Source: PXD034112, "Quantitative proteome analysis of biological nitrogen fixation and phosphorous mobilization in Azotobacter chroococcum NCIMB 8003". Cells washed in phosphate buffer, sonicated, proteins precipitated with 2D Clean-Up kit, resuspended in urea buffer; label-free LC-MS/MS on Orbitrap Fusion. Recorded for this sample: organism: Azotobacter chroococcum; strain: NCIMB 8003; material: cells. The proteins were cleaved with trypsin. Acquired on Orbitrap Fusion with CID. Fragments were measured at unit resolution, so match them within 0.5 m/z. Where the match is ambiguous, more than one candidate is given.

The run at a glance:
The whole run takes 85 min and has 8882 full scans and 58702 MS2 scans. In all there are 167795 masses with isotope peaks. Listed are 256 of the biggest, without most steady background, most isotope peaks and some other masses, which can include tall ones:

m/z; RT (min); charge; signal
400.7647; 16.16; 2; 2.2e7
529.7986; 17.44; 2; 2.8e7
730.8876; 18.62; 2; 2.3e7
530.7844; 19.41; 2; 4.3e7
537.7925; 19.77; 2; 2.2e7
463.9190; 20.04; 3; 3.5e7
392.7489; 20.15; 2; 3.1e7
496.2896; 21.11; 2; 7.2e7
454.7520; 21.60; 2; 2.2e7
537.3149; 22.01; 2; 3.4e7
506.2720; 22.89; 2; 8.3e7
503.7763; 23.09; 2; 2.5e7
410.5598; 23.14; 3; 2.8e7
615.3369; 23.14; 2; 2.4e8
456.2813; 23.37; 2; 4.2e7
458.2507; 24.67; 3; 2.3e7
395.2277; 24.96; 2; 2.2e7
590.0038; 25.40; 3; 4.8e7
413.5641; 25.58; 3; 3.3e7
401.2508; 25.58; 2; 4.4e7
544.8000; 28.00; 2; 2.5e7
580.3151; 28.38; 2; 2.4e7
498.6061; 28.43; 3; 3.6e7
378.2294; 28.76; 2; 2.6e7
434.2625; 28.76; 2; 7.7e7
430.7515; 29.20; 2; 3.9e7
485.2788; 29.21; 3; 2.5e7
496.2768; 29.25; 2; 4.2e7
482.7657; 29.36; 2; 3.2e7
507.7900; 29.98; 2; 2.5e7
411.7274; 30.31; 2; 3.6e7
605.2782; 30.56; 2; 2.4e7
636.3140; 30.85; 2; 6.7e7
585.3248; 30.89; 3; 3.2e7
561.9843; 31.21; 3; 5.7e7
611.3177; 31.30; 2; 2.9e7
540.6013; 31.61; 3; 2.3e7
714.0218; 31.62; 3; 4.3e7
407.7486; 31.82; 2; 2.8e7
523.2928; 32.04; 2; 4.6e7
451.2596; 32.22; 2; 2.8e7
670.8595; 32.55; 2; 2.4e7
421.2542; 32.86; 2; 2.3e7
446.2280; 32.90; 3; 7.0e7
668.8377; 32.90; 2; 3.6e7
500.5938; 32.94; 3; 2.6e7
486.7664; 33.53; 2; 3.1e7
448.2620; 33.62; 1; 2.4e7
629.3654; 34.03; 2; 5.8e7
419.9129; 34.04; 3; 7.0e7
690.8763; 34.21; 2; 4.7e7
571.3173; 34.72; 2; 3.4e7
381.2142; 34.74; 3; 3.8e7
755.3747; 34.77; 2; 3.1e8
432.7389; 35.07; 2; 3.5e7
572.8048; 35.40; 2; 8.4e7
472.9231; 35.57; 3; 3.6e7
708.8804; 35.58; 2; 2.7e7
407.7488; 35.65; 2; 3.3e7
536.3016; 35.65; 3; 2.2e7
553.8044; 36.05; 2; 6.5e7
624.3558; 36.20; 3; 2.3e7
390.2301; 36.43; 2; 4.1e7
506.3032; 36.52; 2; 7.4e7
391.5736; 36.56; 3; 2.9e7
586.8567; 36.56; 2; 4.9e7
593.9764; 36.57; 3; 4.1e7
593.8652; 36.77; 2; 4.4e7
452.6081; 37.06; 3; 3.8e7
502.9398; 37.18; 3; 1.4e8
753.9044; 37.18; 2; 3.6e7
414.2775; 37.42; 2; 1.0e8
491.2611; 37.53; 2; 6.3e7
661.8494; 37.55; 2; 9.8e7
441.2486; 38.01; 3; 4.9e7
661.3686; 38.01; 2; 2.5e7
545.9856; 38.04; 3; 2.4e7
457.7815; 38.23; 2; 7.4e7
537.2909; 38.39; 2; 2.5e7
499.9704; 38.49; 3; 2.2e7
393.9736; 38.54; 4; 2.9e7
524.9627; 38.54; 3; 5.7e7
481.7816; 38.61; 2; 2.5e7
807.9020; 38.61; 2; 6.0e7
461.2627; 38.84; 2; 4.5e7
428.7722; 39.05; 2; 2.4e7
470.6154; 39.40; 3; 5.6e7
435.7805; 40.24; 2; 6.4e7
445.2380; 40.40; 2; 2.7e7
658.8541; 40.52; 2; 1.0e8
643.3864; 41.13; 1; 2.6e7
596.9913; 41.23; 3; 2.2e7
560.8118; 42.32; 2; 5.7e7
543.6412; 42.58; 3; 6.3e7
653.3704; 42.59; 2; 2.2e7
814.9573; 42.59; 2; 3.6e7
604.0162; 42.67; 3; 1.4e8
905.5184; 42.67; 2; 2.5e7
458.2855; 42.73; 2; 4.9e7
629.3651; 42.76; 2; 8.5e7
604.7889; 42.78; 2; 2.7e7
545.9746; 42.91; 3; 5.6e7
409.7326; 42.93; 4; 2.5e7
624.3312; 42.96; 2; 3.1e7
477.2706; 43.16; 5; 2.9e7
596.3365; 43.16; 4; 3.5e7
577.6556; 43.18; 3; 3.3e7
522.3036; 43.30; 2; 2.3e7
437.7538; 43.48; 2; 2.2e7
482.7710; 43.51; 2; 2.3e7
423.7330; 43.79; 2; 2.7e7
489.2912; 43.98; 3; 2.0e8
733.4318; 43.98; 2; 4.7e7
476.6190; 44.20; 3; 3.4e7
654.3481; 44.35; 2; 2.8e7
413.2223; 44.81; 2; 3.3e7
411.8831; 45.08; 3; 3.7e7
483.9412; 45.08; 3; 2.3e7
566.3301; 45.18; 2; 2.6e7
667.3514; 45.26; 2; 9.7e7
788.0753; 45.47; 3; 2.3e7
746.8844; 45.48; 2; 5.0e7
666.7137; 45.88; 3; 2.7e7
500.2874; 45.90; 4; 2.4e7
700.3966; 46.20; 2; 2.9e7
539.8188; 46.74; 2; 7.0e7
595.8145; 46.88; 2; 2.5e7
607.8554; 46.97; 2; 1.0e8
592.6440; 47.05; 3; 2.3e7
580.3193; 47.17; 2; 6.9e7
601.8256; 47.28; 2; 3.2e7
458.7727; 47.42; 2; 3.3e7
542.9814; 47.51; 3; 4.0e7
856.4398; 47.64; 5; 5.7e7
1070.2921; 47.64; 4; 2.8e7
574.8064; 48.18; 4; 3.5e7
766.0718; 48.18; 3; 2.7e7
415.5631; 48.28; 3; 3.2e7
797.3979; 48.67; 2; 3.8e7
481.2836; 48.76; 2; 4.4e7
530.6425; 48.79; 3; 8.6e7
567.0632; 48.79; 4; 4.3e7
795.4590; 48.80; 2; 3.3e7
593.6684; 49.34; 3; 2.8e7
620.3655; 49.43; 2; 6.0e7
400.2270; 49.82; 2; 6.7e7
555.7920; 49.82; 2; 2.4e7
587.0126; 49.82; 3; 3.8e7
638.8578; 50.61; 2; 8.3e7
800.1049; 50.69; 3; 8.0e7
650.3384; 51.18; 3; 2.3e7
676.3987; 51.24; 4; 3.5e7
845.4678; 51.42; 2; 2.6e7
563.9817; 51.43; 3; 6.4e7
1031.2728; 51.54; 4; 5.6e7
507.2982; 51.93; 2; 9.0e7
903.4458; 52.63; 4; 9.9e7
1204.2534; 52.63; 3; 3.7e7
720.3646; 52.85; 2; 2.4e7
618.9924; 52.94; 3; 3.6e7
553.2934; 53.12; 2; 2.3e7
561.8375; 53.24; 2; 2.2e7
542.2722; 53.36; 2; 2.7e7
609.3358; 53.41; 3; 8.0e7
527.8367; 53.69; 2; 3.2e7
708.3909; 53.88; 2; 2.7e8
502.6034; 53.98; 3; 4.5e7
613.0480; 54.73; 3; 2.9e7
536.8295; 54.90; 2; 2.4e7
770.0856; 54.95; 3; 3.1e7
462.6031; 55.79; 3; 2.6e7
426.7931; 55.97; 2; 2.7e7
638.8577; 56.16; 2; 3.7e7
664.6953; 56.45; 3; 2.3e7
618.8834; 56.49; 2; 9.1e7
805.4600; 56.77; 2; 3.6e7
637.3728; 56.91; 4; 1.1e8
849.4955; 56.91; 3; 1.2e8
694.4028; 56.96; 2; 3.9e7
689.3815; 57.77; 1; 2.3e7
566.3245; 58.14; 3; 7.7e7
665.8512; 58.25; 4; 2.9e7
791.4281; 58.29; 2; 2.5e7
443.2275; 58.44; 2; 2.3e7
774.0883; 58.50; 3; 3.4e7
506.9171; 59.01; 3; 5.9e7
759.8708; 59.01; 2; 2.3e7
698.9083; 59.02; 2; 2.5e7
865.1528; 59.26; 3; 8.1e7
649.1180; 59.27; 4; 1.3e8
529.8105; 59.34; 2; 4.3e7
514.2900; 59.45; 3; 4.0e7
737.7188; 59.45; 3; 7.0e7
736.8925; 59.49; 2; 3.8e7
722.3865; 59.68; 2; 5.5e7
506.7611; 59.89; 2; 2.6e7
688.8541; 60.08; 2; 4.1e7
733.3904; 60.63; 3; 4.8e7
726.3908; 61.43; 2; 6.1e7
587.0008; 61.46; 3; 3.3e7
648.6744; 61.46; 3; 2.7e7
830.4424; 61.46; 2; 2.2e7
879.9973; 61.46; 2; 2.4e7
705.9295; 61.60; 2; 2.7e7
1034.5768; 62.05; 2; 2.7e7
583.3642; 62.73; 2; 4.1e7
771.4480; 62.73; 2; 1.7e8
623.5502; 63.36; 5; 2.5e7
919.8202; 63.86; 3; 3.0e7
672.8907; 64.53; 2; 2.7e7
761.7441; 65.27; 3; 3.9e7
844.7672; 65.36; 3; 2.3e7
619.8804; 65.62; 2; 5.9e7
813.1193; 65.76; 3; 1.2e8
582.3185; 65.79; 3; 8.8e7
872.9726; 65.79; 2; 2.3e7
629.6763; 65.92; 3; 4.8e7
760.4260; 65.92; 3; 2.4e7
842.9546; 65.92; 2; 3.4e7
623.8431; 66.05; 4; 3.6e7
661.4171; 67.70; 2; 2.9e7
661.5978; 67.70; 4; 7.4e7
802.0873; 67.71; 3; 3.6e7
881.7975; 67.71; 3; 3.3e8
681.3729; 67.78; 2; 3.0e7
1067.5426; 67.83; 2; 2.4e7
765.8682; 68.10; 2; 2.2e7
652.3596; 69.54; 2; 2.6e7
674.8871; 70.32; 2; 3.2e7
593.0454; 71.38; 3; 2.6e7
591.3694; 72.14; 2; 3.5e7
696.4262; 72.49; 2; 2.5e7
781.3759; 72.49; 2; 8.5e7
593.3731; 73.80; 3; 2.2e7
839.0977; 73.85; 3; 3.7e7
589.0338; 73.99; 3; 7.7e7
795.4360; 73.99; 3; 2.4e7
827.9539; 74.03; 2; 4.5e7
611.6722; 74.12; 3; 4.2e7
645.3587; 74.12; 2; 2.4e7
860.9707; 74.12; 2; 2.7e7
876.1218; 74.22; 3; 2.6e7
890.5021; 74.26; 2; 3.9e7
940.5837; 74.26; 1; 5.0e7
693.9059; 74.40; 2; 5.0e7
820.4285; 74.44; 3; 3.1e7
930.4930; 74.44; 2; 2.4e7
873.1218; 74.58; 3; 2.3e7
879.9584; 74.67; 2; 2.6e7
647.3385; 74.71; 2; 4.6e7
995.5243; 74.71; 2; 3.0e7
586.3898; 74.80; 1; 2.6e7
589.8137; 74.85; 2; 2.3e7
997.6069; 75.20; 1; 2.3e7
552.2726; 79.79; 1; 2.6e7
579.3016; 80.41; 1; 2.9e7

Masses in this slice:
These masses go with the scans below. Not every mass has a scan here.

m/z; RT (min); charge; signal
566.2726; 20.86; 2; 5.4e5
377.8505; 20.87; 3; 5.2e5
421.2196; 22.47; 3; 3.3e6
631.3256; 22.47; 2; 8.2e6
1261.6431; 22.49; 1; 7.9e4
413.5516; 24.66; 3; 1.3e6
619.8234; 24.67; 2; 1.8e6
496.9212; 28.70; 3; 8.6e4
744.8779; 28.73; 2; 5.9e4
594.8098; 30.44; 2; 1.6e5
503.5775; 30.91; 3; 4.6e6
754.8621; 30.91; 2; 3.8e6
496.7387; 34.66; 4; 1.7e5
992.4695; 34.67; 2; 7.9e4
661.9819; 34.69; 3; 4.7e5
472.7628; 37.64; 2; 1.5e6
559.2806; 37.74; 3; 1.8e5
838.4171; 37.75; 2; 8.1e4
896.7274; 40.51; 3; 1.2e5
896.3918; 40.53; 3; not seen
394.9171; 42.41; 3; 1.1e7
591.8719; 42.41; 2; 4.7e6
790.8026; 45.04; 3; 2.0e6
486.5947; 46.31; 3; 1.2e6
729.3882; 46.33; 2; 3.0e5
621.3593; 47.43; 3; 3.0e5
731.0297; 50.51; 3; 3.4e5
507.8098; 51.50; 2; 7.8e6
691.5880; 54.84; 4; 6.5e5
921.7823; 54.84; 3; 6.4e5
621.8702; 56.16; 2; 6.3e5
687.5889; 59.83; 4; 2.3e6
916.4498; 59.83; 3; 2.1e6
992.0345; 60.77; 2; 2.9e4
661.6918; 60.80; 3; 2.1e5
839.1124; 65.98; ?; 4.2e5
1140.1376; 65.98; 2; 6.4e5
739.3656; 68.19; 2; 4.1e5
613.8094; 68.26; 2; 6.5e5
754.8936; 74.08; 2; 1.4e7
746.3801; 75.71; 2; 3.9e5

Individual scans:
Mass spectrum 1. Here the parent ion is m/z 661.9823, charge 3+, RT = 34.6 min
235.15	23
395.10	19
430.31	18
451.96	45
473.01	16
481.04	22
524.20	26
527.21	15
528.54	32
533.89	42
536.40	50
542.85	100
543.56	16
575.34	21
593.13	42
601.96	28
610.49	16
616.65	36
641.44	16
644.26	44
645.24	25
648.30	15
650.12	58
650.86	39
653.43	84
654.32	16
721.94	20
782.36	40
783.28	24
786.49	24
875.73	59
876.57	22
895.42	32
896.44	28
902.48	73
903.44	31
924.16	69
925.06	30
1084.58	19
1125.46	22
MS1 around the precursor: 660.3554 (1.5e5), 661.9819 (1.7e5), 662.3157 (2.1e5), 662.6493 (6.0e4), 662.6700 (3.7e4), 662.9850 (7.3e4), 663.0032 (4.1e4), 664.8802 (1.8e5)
Peptide: HPGSTIHETELEEEYGR
Probability correct: 99%
Ions assigned: {"y3": 395.10, "y4": 524.20, "y5": 653.43, "y6": 782.36, "y7": 895.42, "y9": 1125.46, "y15(2+)": 875.73, "y16(2+)": 924.16, "y16(3+)": 616.65, "b2": 235.15, "b8(2+)": 430.31, "b9(2+)": 481.04, "b11(2+)": 601.96, "b6-H2O": 575.34, "b13-H2O(2+)": 721.94, "b14-H2O(2+)": 786.49, "b10-H2O(2+) or y13(3+)": 536.40, "y5 13C": 654.32, "y6 13C": 783.28}

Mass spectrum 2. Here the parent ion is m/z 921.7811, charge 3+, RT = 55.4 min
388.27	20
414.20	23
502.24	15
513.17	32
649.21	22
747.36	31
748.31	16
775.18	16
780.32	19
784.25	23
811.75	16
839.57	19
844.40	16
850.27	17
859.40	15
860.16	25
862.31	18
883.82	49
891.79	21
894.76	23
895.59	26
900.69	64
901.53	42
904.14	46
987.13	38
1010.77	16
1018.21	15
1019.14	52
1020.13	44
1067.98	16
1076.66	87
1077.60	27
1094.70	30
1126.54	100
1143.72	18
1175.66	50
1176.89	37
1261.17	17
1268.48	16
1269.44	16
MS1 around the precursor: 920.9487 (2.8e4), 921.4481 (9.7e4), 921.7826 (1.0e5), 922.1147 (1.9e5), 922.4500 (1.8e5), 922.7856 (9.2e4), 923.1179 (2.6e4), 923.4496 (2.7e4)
Peptide: DAGGLVVDSYTKPYPYM[+15.9949]DDDIRTR
Probability correct: 90%
Ions assigned: {"y6": 775.18, "y6(2+)": 388.27, "y10(2+)": 649.21, "y16(2+)": 1019.14, "y17(2+)": 1076.66, "y19(2+)": 1175.66, "y19(3+)": 784.25, "y23(3+)": 883.82, "b5": 414.20, "b6": 513.17}

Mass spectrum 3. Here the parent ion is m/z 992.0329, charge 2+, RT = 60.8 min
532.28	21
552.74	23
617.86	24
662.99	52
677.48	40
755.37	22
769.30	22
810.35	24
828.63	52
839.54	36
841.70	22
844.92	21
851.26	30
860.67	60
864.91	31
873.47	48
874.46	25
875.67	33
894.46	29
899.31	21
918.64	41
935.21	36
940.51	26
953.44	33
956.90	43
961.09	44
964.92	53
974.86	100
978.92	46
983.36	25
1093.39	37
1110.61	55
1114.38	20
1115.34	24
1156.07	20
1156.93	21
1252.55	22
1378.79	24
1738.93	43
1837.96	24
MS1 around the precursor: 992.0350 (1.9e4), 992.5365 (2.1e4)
Peptide: FVERIGFFNPVASGSEVK
Probability correct: 60%
Ions assigned: {"y7": 677.48, "y9": 873.47, "y17(2+)": 918.64, "b4": 532.28, "b9": 1110.61, "parent-H2O(2+)": 983.36, "y9 13C": 874.46}

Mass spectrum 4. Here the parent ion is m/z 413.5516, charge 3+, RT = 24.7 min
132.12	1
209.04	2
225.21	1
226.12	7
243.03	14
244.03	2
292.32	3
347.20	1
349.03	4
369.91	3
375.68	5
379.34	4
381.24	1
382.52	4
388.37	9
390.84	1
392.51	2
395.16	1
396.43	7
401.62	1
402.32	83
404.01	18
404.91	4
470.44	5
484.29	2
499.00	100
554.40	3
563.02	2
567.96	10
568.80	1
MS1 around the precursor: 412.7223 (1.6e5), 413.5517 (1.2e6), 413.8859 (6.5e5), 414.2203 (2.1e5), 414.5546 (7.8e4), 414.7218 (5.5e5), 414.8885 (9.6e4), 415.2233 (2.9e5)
Peptide: NQGDQLVHATR
Probability correct: 99%
Ions assigned: {"y5(2+)": 292.32, "y6(2+)": 349.03, "y8(2+)": 470.44, "y9(2+)": 499.00, "y10(3+)": 375.68, "b2": 243.03, "y7-H2O(2+)": 404.01, "b2-NH3": 226.12}

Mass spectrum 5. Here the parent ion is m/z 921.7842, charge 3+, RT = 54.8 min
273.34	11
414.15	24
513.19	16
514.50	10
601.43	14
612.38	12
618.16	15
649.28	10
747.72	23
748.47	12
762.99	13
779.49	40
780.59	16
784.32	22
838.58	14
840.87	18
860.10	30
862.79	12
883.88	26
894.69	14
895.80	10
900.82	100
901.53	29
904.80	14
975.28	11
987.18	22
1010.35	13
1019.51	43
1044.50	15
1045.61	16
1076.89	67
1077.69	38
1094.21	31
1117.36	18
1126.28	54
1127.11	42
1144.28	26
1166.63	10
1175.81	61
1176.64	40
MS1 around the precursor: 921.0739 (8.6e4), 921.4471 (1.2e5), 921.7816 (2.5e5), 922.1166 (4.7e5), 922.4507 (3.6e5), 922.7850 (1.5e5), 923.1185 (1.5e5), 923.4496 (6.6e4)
The same precursor as scan 2. Shared peaks include that scan's b5, b6, y10(2+), y17(2+), y19(2+) and y19(3+).
Peptide: DAGGLVVDSYTKPYPYM[+15.9949]DDDIRTR
Probability correct: 90%
Ions assigned: {"y4(2+)": 273.34, "y10(2+)": 649.28, "y12(2+)": 779.49, "y15(2+)": 975.28, "y17(2+)": 1076.89, "y18(2+)": 1126.28, "y19(2+)": 1175.81, "y19(3+)": 784.32, "y21(3+)": 840.87, "y22(3+)": 860.10, "b5": 414.15, "b6": 513.19, "b7": 612.38, "b21(2+) or y19-H2O(2+)": 1166.63}

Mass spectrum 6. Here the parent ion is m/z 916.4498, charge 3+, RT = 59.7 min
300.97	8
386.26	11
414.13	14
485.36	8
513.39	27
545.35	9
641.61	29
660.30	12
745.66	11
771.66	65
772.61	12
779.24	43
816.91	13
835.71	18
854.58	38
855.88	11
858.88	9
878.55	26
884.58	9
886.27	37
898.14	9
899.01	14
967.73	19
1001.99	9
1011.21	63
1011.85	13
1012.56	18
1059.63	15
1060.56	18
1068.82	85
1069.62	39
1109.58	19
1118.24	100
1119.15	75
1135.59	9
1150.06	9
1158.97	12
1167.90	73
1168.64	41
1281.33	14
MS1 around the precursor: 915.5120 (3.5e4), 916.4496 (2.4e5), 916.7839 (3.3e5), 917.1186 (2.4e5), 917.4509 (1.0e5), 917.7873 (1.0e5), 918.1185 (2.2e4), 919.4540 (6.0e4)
Against scan 2, the neutral mass is about 15.99 Da lighter. Recurring here: that scan's b5 and b6. Moved by the same mass, divided by the ion's charge: scan 2's y16(2+) to 1011.21, y17(2+) to 1068.82, y19(2+) to 1167.90.
Peptide: DAGGLVVDSYTKPYPYMDDDIRTR
Probability correct: 99%
Ions assigned: {"y4": 545.35, "y5": 660.30, "y12(2+)": 771.66, "y14(2+)": 886.27, "y15(2+)": 967.73, "y16(2+)": 1011.21, "y17(2+)": 1068.82, "y18(2+)": 1118.24, "y18(3+)": 745.66, "y19(2+)": 1167.90, "y22(3+)": 854.58, "b4": 300.97, "b5": 414.13, "b6": 513.39, "y16-H2O(2+)": 1001.99, "y17-H2O(2+)": 1059.63, "y13(2+) or y21(3+)": 835.71, "y22(2+) or y10": 1281.33}

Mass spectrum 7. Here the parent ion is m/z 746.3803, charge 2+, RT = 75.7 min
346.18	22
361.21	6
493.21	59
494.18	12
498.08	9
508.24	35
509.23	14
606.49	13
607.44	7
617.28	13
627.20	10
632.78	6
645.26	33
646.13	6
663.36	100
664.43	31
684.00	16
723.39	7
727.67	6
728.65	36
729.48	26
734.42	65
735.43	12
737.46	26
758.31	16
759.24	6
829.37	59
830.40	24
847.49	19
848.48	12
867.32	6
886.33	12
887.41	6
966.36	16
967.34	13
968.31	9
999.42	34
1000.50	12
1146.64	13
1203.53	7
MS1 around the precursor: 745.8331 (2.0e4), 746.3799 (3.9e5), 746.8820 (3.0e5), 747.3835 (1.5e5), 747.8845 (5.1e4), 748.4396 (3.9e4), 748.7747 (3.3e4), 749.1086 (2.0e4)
Peptide: [-17.0265]-QQGSGGFLAGLFGGGR
Probability correct: 99%
Ions assigned: {"y4": 346.18, "y5": 493.21, "y6": 606.49, "y7": 663.36, "y8": 734.42, "y9": 847.49, "b7": 645.26, "b8": 758.31, "b9": 829.37, "b10": 886.33, "b11": 999.42, "b12": 1146.64, "b13": 1203.53, "b7-H2O": 627.20, "a7": 617.28, "b6 or y10(2+)": 498.08, "parent-H2O(2+)": 737.46, "y5 13C": 494.18, "b7 13C": 646.13, "y7 13C": 664.43, "y8 13C": 735.43, "b8 13C": 759.24, "y9 13C": 848.48, "b10 13C": 887.41, "b11 13C": 1000.50}

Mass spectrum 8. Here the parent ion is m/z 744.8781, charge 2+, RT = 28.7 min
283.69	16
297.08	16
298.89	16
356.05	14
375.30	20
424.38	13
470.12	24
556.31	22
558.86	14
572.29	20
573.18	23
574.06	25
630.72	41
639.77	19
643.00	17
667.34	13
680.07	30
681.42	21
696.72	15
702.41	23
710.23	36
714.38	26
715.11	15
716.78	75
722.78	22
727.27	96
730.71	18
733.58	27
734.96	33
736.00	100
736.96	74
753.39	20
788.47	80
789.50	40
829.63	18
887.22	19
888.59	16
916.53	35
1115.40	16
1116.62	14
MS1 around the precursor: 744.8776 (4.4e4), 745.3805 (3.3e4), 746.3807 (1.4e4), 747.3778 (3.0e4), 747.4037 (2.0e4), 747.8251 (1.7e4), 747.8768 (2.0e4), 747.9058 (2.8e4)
Peptide: LDDTQKADLDQAR
Probability correct: 90%
Ions assigned: {"y7": 788.47, "y8": 916.53, "y11(2+)": 630.72, "b5": 573.18, "b8": 887.22, "b10": 1115.40, "y3-H2O": 356.05, "b5-NH3": 556.31, "parent-H2O(2+)": 736.00, "y7 13C": 789.50}

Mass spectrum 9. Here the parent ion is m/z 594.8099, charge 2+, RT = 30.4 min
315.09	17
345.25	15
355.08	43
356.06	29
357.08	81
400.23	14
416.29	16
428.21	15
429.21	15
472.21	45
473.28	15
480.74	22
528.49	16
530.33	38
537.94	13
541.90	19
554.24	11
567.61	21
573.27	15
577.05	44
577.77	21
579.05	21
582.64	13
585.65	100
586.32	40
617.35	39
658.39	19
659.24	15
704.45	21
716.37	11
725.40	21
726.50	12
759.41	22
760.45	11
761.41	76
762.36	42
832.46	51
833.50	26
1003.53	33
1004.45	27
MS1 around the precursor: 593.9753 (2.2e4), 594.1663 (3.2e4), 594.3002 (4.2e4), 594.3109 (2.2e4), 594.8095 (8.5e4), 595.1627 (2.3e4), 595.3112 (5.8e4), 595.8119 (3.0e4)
Peptide: LDGAAGSSGGALGR
Probability correct: 99%
Ions assigned: {"y3": 345.25, "y4": 416.29, "y5": 473.28, "y6": 530.33, "y7": 617.35, "y8": 704.45, "y9": 761.41, "y10": 832.46, "y12(2+)": 480.74, "b4": 357.08, "b5": 428.21, "b9": 716.37, "b7-H2O": 554.24, "a5": 400.23, "parent-H2O(2+)": 585.65, "y9 13C": 762.36, "y10 13C": 833.50}

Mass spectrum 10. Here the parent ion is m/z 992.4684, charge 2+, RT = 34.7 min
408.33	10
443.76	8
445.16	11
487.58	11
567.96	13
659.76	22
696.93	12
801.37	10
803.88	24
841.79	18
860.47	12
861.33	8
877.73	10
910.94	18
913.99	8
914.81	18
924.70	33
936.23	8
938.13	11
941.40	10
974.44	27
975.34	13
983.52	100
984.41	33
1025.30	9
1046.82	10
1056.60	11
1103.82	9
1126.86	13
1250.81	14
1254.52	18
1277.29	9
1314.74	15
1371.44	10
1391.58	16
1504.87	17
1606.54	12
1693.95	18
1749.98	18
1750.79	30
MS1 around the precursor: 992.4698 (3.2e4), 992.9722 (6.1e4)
Peptide: HPGSTIHETELEEEYGR
Probability correct: 90%
Ions assigned: {"y10": 1254.52, "y11": 1391.58, "y12": 1504.87, "y15": 1749.98, "parent-H2O(2+)": 983.52}

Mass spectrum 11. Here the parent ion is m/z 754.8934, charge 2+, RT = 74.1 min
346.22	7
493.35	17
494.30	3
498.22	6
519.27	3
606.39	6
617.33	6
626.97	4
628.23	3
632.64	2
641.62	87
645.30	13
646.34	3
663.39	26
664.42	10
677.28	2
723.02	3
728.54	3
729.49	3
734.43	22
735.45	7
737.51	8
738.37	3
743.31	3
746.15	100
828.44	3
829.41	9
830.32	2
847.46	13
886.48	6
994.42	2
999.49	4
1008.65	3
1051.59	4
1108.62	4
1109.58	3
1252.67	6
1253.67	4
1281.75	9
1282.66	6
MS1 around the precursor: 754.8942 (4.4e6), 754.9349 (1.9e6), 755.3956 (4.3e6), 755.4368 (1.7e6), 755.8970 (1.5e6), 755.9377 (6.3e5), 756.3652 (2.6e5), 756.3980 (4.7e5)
Compared with scan 7, the neutral mass is about 17.03 Da heavier. Shared peaks include that scan's y4, y5, y6, y7, y8 and y9.
Peptide: QQGSGGFLAGLFGGGR
Probability correct: 99%
Ions assigned: {"y4": 346.22, "y5": 493.35, "y6": 606.39, "y7": 663.39, "y8": 734.43, "y9": 847.46, "y11": 1051.59, "y12": 1108.62, "y14": 1252.67, "y14(2+)": 626.97, "b6-NH3": 498.22, "b7-NH3": 645.30, "b9-H2O": 828.44, "b9-NH3": 829.41, "b10-NH3": 886.48, "b11-NH3": 999.49, "parent-H2O(2+)": 746.15, "y5 13C": 494.30, "y7 13C": 664.42, "y8 13C": 735.45, "b9-NH3 13C": 830.32, "y12 13C": 1109.58, "y14 13C": 1253.67}

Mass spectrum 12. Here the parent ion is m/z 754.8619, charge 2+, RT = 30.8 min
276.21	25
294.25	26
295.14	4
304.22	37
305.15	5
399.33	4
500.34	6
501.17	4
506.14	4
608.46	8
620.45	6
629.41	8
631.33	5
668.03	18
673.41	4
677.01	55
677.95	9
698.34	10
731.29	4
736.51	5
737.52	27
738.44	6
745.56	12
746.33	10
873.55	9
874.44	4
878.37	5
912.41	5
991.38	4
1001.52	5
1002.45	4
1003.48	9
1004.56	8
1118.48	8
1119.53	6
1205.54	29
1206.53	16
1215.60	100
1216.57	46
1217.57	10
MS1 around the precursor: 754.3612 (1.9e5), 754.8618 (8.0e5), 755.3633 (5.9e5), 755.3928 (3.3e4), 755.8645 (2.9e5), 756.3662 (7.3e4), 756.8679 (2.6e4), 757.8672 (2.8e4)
Peptide: GVHPDNEEIVDER
Probability correct: 99%
Ions assigned: {"y2": 304.22, "y5": 631.33, "y8": 1003.48, "y9": 1118.48, "y10": 1215.60, "y10(2+)": 608.46, "y11(2+)": 677.01, "b3": 294.25, "b5": 506.14, "b6": 620.45, "b8": 878.37, "b9": 991.38, "b11": 1205.54, "y4-H2O": 500.34, "b3-H2O": 276.21, "b7-H2O": 731.29, "b12(2+) or y11-H2O(2+)": 668.03, "y9 13C": 1119.53, "b11 13C": 1206.53, "y10 13C": 1216.57}

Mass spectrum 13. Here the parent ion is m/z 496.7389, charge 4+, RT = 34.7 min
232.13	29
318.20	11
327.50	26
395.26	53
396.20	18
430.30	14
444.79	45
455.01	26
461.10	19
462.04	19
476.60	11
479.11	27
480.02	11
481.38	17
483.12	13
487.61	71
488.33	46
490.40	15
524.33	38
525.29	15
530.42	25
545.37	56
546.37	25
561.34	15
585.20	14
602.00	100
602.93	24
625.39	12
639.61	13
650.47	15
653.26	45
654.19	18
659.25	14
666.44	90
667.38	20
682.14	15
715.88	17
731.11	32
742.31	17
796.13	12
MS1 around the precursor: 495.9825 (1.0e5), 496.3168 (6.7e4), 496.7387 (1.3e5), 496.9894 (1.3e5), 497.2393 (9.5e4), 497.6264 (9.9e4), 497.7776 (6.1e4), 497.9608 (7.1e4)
The same neutral mass as scan 1, in a different charge state and at about the same time. The peaks in common include scan 1's b8(2+), b11(2+), y3, y4 and y5.
Peptide: HPGSTIHETELEEEYGR
Probability correct: 99%
Ions assigned: {"y2": 232.13, "y3": 395.26, "y4": 524.33, "y5": 653.26, "b8(2+)": 430.30, "b10(2+)": 545.37, "b11(2+)": 602.00, "b12(2+)": 666.44, "b12(3+)": 444.79, "b13(2+)": 731.11, "b13(3+)": 487.61, "b15(3+)": 585.20, "y3 13C": 396.20, "y4 13C": 525.29, "y5 13C": 654.19}

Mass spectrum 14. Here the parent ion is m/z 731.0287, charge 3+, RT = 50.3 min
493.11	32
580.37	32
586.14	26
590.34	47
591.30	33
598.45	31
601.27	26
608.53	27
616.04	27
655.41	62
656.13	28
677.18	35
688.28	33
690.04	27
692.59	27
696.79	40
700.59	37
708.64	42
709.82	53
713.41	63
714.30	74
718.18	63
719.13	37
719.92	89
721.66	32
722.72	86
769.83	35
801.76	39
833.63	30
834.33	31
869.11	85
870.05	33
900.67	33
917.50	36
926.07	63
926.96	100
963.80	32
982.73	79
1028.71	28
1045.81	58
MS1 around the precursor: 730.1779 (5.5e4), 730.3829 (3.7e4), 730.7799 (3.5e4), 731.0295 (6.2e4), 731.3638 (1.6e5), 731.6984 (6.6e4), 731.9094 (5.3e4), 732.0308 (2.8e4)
Peptide: ININAQC[+57.0215]QRGPDSFPFNGR
Probability correct: 80%
Ions assigned: {"y4": 493.11, "y5": 590.34, "y13(2+)": 769.83, "y14(2+)": 833.63, "y15(2+)": 869.11, "y16(2+)": 926.07, "y17(2+)": 982.73, "b14(2+)": 801.76}

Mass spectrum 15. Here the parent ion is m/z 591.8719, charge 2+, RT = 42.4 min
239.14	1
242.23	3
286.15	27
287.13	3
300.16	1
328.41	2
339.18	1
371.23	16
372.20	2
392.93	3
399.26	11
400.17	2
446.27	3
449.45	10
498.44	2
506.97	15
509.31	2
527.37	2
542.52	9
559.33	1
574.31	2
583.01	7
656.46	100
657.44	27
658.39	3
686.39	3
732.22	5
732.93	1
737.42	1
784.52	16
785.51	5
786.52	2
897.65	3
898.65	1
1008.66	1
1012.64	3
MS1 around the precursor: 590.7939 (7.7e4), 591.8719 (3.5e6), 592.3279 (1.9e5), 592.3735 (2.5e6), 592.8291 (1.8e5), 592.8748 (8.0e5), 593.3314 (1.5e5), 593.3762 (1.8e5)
Peptide: VADLKPISLAR
Probability correct: 99%
Ions assigned: {"y4": 446.27, "y6": 656.46, "y7": 784.52, "y7(2+)": 392.93, "y8": 897.65, "y8(2+)": 449.45, "y9": 1012.64, "y9(2+)": 506.97, "y10(2+)": 542.52, "b3": 286.15, "b4": 399.26, "b5": 527.37, "b10": 1008.66, "b5-H2O": 509.31, "a4": 371.23, "parent-H2O(2+)": 583.01, "b4 13C": 400.17, "y6 13C": 657.44, "y7 13C": 785.51, "y8 13C": 898.65}

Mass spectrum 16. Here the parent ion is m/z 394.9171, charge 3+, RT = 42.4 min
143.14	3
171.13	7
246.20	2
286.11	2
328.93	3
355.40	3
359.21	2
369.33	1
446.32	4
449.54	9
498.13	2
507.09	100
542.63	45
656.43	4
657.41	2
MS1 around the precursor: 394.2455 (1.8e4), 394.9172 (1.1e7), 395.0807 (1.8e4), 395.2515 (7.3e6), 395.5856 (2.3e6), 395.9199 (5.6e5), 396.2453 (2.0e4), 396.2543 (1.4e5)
Same neutral mass as scan 15, in a different charge state and at about the same time. The peaks in common include that scan's b3, y4, y6, y8(2+), y9(2+) and y10(2+).
Peptide: VADLKPISLAR
Probability correct: 99%
Ions assigned: {"y2": 246.20, "y3": 359.21, "y4": 446.32, "y6": 656.43, "y6(2+)": 328.93, "y8(2+)": 449.54, "y9(2+)": 507.09, "y10(2+)": 542.63, "b2": 171.13, "b3": 286.11, "a2": 143.14, "y6 13C": 657.41}

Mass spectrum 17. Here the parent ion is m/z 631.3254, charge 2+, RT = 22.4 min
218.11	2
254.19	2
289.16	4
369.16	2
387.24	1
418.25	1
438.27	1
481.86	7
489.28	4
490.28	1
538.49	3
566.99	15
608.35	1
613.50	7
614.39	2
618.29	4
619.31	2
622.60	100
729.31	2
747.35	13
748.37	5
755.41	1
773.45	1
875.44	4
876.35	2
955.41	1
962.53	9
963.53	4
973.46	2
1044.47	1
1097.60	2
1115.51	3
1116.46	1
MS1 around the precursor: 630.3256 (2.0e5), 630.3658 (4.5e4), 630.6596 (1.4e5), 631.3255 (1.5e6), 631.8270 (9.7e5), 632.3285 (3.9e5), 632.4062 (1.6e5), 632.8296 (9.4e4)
Peptide: EGISKEEAEAAK
Probability correct: 99%
Ions assigned: {"y2": 218.11, "y3": 289.16, "y4": 418.25, "y5": 489.28, "y6": 618.29, "y7": 747.35, "y8": 875.44, "y9": 962.53, "y9(2+)": 481.86, "y10(2+)": 538.49, "y11(2+)": 566.99, "b7": 773.45, "b9": 973.46, "b10": 1044.47, "y7-H2O": 729.31, "b4-H2O": 369.16, "b9-H2O": 955.41, "parent-H2O(2+)": 622.60, "y5 13C": 490.28, "y6 13C": 619.31, "y7 13C": 748.37, "y8 13C": 876.35, "y9 13C": 963.53}

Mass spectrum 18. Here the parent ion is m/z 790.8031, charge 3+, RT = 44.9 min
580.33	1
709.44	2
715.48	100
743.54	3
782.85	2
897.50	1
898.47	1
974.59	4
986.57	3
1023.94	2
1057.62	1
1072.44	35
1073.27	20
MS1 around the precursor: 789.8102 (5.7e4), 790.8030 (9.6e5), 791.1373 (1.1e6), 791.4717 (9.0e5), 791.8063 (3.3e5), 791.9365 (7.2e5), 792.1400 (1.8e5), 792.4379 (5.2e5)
Peptide: NIPVGSTIHAIELKPGKGAQIAR
Probability correct: 60%
Ions assigned: {"y7": 743.54, "y21(2+)": 1072.44, "y21(3+)": 715.48}

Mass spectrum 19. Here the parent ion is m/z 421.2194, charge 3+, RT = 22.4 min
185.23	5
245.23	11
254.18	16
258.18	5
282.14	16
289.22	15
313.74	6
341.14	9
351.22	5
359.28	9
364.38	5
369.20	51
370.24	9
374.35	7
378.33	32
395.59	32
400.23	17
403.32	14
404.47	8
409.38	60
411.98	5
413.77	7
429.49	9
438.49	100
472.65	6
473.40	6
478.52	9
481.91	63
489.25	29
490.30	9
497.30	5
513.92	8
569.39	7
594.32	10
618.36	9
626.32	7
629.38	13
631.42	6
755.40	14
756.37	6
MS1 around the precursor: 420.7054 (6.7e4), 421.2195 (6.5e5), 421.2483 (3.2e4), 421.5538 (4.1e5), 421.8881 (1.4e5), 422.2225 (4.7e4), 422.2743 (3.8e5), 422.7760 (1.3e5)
The same neutral mass as scan 17, at another charge and at about the same time. Shared peaks include scan 17's y3, y5, y6 and y9(2+).
Peptide: EGISKEEAEAAK
Probability correct: 99%
Ions assigned: {"y3": 289.22, "y5": 489.25, "y5(2+)": 245.23, "y6": 618.36, "y7(2+)": 374.35, "y8(2+)": 438.49, "y9(2+)": 481.91, "b5(2+)": 258.18, "y4-H2O": 400.23, "y8-H2O(2+)": 429.49, "b3-H2O": 282.14, "b4-H2O": 369.20, "b5-H2O": 497.30, "b6-H2O": 626.32, "b6-H2O(2+)": 313.74, "b7-H2O": 755.40, "b8-H2O(2+)": 413.77, "b9-H2O(2+)": 478.52, "b10-H2O(2+)": 513.92, "y10(3+) or a4": 359.28, "y11(3+) or b7-H2O(2+)": 378.33, "b4-H2O 13C": 370.24, "y5 13C": 490.30}

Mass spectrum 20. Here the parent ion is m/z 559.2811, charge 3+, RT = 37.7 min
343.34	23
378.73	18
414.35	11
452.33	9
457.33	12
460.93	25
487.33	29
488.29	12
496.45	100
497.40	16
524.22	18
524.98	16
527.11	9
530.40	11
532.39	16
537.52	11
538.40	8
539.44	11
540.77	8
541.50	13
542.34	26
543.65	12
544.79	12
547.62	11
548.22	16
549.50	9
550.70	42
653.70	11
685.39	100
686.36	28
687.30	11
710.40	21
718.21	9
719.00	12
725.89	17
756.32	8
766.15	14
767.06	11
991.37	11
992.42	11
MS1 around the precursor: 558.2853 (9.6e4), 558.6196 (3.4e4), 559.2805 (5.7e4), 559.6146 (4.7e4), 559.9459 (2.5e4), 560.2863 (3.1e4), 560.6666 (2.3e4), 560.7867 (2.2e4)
Peptide: DFRDEVSAAPNQQAK
Probability correct: 90%
Ions assigned: {"y6": 685.39, "y6(2+)": 343.34, "y7": 756.32, "y7(2+)": 378.73, "y8(2+)": 414.35, "b8(2+)": 460.93, "b9": 991.37, "b9(2+)": 496.45, "b10(2+)": 544.79, "y6 13C": 686.36}

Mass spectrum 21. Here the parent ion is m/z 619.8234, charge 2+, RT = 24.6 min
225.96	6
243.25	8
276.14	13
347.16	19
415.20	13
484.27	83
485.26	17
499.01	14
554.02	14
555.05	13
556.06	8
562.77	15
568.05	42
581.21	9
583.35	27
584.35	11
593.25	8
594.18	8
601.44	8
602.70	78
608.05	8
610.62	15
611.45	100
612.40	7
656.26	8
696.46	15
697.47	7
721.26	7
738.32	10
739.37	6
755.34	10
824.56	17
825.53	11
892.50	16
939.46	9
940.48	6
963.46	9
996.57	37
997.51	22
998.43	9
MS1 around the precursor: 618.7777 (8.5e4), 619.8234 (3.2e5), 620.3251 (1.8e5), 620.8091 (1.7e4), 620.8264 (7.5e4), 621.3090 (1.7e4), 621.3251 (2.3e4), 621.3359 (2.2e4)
Peptide: NQGDQLVHATR
Probability correct: 99%
Ions assigned: {"y2": 276.14, "y3": 347.16, "y4": 484.27, "y5": 583.35, "y6": 696.46, "y7": 824.56, "y8": 939.46, "y9": 996.57, "y9(2+)": 499.01, "y10(2+)": 562.77, "b2": 243.25, "b4": 415.20, "b6": 656.26, "b7": 755.34, "b8": 892.50, "b9": 963.46, "b2-NH3": 225.96, "b7-NH3": 738.32, "y4 13C": 485.26, "y5 13C": 584.35, "y6 13C": 697.47, "b7-NH3 13C": 739.37, "y7 13C": 825.53, "y8 13C": 940.48, "y9 13C": 997.51}

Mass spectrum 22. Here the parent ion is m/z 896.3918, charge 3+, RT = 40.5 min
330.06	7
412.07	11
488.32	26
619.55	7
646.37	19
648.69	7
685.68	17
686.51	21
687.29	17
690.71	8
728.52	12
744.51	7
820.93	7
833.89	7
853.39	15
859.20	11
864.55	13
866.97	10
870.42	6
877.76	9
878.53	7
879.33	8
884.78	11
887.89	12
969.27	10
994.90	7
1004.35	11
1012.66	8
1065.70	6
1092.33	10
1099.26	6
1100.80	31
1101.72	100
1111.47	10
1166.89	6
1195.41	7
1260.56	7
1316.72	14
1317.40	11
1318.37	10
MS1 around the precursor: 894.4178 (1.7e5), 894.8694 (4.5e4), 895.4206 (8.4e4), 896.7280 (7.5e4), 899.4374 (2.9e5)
Peptide: LADGMPAC[+57.0215]TGC[+57.0215]HSPNGEGNDPAAYPK
Probability correct: 60%
Ions assigned: {"y6": 646.37, "y21(2+)": 1100.80, "b5": 488.32, "b14(2+)": 728.52}

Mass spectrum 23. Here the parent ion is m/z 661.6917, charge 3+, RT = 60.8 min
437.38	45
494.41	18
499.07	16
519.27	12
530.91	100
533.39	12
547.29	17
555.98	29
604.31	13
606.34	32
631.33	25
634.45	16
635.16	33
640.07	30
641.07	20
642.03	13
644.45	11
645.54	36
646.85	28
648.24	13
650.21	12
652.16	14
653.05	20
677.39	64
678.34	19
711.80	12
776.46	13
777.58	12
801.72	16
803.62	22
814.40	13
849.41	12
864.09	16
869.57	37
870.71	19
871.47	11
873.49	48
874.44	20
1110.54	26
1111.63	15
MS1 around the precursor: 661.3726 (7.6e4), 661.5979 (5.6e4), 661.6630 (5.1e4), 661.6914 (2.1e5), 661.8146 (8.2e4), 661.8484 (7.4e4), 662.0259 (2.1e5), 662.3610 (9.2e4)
Peptide: FVERIGFFNPVASGSEVK
Probability correct: 99%
Ions assigned: {"y5": 519.27, "y6": 606.34, "y7": 677.39, "y8": 776.46, "y9": 873.49, "y9(2+)": 437.38, "y10(2+)": 494.41, "b7": 849.41, "b8(2+)": 499.07, "b9": 1110.54, "b9(2+)": 555.98, "b10(2+)": 604.31, "y7 13C": 678.34, "y9 13C": 874.44, "b9 13C": 1111.63}

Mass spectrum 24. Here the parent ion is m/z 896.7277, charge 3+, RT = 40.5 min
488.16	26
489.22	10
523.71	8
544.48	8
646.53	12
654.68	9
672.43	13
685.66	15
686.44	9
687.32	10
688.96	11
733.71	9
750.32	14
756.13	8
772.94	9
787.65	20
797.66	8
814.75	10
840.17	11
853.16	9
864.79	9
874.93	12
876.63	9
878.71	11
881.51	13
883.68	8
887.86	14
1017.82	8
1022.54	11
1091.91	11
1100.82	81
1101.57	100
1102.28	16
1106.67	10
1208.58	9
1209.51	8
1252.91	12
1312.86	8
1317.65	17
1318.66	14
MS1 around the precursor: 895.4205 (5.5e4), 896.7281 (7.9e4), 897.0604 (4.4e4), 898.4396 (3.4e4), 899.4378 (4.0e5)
Peptide: LADGMPAC[+57.0215]TGC[+57.0215]HSPNGEGNDPAAYPK with an M+1 precursor
Probability correct: 55%
Lower-ranked matches: LADGMPAC[+57.0215]TGC[+57.0215]HSPN[+0.9840]GEGNDPAAYPK (5%)
The extra dalton could be deamidation or an isotope peak.
Ions assigned, assuming the first: {"y6": 646.53, "y21(2+)": 1100.82, "b5": 488.16, "b17(2+)": 878.71, "y11-NH3": 1101.57, "b5 13C": 489.22}

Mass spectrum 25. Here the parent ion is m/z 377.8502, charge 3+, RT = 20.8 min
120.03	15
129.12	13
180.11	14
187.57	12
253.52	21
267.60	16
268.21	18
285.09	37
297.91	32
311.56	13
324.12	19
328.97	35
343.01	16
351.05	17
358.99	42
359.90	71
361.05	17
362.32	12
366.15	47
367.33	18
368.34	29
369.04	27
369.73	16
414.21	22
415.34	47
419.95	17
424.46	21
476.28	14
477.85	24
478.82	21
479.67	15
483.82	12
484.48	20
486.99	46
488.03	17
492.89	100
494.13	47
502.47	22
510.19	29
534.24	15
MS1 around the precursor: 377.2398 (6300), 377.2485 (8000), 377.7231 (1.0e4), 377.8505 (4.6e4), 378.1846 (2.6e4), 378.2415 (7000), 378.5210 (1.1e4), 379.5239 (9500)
Peptide: FHEAHESFK
Probability correct: 99%
Ions assigned: {"y4": 510.19, "y5(2+)": 324.12, "y6(2+)": 359.90, "y7(2+)": 424.46, "y8(2+)": 492.89, "y8(3+)": 328.97, "b2": 285.09, "b3": 414.21, "b5(2+)": 311.56, "b7(2+)": 419.95, "y1-H2O": 129.12, "F immonium": 120.03}

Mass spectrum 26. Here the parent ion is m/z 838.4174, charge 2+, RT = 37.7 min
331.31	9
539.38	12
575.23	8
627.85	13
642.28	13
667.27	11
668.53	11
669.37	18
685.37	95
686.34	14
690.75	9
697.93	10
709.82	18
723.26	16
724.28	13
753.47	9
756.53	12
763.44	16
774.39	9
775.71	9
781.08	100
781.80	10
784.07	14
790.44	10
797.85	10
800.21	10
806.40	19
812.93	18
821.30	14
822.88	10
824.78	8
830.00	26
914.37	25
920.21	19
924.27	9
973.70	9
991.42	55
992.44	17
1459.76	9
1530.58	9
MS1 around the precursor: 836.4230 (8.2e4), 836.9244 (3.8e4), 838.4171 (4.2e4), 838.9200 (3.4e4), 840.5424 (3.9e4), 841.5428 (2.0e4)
The same neutral mass as scan 20, at another charge and at about the same time. Shared peaks include scan 20's b9, y6 and y7.
Peptide: DFRDEVSAAPNQQAK
Probability correct: 90%
Ions assigned: {"y6": 685.37, "y7": 756.53, "y9": 914.37, "y14(2+)": 781.08, "b8": 920.21, "b9": 991.42, "y6-H2O": 667.27, "a7": 821.30, "y6 13C": 686.34, "b9 13C": 992.44}

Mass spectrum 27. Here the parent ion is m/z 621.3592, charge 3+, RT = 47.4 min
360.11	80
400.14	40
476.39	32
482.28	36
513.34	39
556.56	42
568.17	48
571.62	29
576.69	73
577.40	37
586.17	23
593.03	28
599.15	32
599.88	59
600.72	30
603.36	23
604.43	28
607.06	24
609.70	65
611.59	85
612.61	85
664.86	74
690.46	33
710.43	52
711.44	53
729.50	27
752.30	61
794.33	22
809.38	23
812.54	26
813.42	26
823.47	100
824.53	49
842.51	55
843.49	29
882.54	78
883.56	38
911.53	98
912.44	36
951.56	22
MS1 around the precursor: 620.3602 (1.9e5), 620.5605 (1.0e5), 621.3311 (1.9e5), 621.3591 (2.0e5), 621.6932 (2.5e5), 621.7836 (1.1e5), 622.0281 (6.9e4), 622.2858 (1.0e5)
Peptide: LSGRPAETVKLVEAYTK
Probability correct: 90%
Ions assigned: {"y4": 482.28, "y6": 710.43, "y7": 823.47, "y8": 951.56, "y8(2+)": 476.39, "b7": 711.44, "b8": 812.54, "b9": 911.53, "y10(2+) or b11(2+)": 576.69, "y7 13C": 824.53, "b9 13C": 912.44}

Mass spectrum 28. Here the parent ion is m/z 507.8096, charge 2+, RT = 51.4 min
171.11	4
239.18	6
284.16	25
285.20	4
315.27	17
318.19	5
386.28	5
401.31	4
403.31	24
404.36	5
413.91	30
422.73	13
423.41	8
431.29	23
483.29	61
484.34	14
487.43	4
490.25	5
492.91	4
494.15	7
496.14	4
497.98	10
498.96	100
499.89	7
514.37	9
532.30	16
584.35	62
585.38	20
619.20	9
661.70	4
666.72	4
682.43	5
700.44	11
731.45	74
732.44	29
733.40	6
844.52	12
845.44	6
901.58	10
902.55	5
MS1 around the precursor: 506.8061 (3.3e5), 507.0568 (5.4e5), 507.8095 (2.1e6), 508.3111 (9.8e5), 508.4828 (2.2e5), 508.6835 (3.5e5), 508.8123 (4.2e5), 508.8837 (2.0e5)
Peptide: LGLFTPAPAK
Probability correct: 99%
Ions assigned: {"y3": 315.27, "y4": 386.28, "y5": 483.29, "y6": 584.35, "y7": 731.45, "y8": 844.52, "y8(2+)": 422.73, "y9": 901.58, "b2": 171.11, "b3": 284.16, "b4": 431.29, "b5": 532.30, "b7": 700.44, "y8-H2O(2+)": 413.91, "b5-H2O": 514.37, "b7-H2O": 682.43, "a4": 403.31, "parent-H2O(2+)": 498.96, "y5 13C": 484.34, "y6 13C": 585.38, "y7 13C": 732.44, "y8 13C": 845.44, "y9 13C": 902.55}

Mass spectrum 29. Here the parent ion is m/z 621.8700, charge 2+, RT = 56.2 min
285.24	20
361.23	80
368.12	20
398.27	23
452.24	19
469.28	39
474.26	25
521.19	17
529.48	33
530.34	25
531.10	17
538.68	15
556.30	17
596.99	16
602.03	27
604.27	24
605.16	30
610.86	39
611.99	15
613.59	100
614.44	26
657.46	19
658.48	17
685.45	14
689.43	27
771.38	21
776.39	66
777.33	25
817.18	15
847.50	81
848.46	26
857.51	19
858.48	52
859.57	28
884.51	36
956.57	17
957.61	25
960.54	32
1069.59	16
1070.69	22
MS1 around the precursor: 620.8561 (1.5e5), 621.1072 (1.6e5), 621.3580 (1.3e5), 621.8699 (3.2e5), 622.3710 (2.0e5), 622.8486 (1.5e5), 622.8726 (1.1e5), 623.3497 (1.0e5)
Peptide: NATVSLQQIIR
Probability correct: 90%
Ions assigned: {"y5": 657.46, "y7": 857.51, "y8": 956.57, "b4-H2O": 368.12, "y4 or y9(2+)": 529.48}

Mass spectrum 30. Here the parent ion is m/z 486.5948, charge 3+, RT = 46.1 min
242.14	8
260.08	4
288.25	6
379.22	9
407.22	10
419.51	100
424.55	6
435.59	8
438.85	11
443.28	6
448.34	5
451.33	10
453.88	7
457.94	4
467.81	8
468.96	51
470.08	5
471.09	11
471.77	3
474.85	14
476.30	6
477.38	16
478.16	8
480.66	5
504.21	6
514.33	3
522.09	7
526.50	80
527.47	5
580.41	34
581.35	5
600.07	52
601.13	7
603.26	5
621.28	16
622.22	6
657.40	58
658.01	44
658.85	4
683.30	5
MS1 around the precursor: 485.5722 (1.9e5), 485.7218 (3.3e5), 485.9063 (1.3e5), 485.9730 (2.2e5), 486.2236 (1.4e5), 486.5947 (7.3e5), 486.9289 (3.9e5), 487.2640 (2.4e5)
Peptide: GSDFDVPRPQALR
Probability correct: 99%
Ions assigned: {"y2": 288.25, "y7(2+)": 419.51, "y8(2+)": 468.96, "y9(2+)": 526.50, "y10(2+)": 600.07, "y11(2+)": 657.40, "y11(3+)": 438.85, "y12(3+)": 467.81, "b3": 260.08, "b4": 407.22, "b5": 522.09, "b6": 621.28, "b3-H2O": 242.14, "b5-H2O": 504.21, "b9-H2O(2+)": 477.38, "a4": 379.22, "b6 13C": 622.22}

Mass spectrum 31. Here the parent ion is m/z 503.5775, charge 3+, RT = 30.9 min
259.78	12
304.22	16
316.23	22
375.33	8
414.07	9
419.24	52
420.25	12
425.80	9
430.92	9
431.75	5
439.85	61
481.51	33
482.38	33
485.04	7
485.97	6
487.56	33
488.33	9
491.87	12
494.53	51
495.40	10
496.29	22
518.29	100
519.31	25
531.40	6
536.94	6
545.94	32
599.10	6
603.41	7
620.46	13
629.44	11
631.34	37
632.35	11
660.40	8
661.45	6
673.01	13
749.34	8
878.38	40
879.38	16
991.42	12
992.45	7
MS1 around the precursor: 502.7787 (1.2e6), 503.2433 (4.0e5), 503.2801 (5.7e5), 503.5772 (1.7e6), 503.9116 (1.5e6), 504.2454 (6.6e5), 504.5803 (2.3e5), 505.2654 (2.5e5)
The same neutral mass as scan 12, in a different charge state and at about the same time. Shared peaks include scan 12's b6, b8, b9, y2 and y5.
Peptide: GVHPDNEEIVDER
Probability correct: 99%
Ions assigned: {"y2": 304.22, "y3": 419.24, "y4": 518.29, "y4(2+)": 259.78, "y5": 631.34, "y5(2+)": 316.23, "b6": 620.46, "b7": 749.34, "b7(2+)": 375.33, "b8": 878.38, "b8(2+)": 439.85, "b9": 991.42, "b9(2+)": 496.29, "b10(2+)": 545.94, "b11(2+)": 603.41, "b8-H2O(2+)": 430.92, "b10-H2O(2+)": 536.94, "y3 13C": 420.25, "y4 13C": 519.31, "y5 13C": 632.35, "b8 13C": 879.38, "b9 13C": 992.45}

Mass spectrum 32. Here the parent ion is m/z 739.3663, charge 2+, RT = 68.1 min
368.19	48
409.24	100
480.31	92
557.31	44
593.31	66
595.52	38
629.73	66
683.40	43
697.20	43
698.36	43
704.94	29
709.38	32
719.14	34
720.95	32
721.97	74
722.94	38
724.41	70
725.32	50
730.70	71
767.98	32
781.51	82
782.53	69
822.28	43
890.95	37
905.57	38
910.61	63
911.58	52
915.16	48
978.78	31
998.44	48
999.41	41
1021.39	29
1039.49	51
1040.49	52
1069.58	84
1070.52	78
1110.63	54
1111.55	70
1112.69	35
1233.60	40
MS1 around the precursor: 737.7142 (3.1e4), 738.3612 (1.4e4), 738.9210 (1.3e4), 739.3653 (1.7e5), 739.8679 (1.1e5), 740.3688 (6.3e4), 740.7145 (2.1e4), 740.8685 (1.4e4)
Peptide: GYFAEEGMLAYVK
Probability correct: 99%
Ions assigned: {"y3": 409.24, "y4": 480.31, "y5": 593.31, "y6": 724.41, "y7": 781.51, "y8": 910.61, "y9": 1039.49, "y10": 1110.63, "b3": 368.19, "b6": 697.20, "b9": 998.44, "b10": 1069.58, "y9-H2O": 1021.39, "parent-H2O(2+)": 730.70}

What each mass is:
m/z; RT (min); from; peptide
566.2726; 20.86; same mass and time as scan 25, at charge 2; FHEAHESFK
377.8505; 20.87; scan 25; FHEAHESFK
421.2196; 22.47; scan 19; EGISKEEAEAAK
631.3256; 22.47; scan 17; EGISKEEAEAAK
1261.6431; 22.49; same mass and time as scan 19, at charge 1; EGISKEEAEAAK
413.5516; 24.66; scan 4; NQGDQLVHATR
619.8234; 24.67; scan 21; NQGDQLVHATR
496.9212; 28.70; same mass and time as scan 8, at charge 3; LDDTQKADLDQAR
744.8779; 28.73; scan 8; LDDTQKADLDQAR
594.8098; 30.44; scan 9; LDGAAGSSGGALGR
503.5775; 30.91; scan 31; GVHPDNEEIVDER
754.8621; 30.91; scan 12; GVHPDNEEIVDER
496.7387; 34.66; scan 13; HPGSTIHETELEEEYGR
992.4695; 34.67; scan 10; HPGSTIHETELEEEYGR
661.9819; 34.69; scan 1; HPGSTIHETELEEEYGR
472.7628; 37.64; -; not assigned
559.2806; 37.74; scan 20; DFRDEVSAAPNQQAK
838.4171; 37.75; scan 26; DFRDEVSAAPNQQAK
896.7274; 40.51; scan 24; LADGMPAC[+57.0215]TGC[+57.0215]HSPNGEGNDPAAYPK with an M+1 precursor (uncertain)
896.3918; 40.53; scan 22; LADGMPAC[+57.0215]TGC[+57.0215]HSPNGEGNDPAAYPK (uncertain)
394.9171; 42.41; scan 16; VADLKPISLAR
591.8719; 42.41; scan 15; VADLKPISLAR
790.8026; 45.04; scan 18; NIPVGSTIHAIELKPGKGAQIAR (uncertain)
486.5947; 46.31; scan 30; GSDFDVPRPQALR
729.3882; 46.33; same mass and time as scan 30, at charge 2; GSDFDVPRPQALR
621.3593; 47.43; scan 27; LSGRPAETVKLVEAYTK
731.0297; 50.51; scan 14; ININAQC[+57.0215]QRGPDSFPFNGR (uncertain)
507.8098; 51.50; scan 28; LGLFTPAPAK
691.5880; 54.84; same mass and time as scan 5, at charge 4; DAGGLVVDSYTKPYPYM[+15.9949]DDDIRTR
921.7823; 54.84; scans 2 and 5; DAGGLVVDSYTKPYPYM[+15.9949]DDDIRTR
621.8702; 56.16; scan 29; NATVSLQQIIR
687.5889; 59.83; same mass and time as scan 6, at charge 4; DAGGLVVDSYTKPYPYMDDDIRTR
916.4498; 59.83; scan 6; DAGGLVVDSYTKPYPYMDDDIRTR
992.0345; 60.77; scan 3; FVERIGFFNPVASGSEVK (uncertain)
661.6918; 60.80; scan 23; FVERIGFFNPVASGSEVK
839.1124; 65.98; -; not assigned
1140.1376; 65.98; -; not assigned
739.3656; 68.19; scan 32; GYFAEEGMLAYVK
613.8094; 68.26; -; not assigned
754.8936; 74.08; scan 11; QQGSGGFLAGLFGGGR
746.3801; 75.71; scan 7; [-17.0265]-QQGSGGFLAGLFGGGR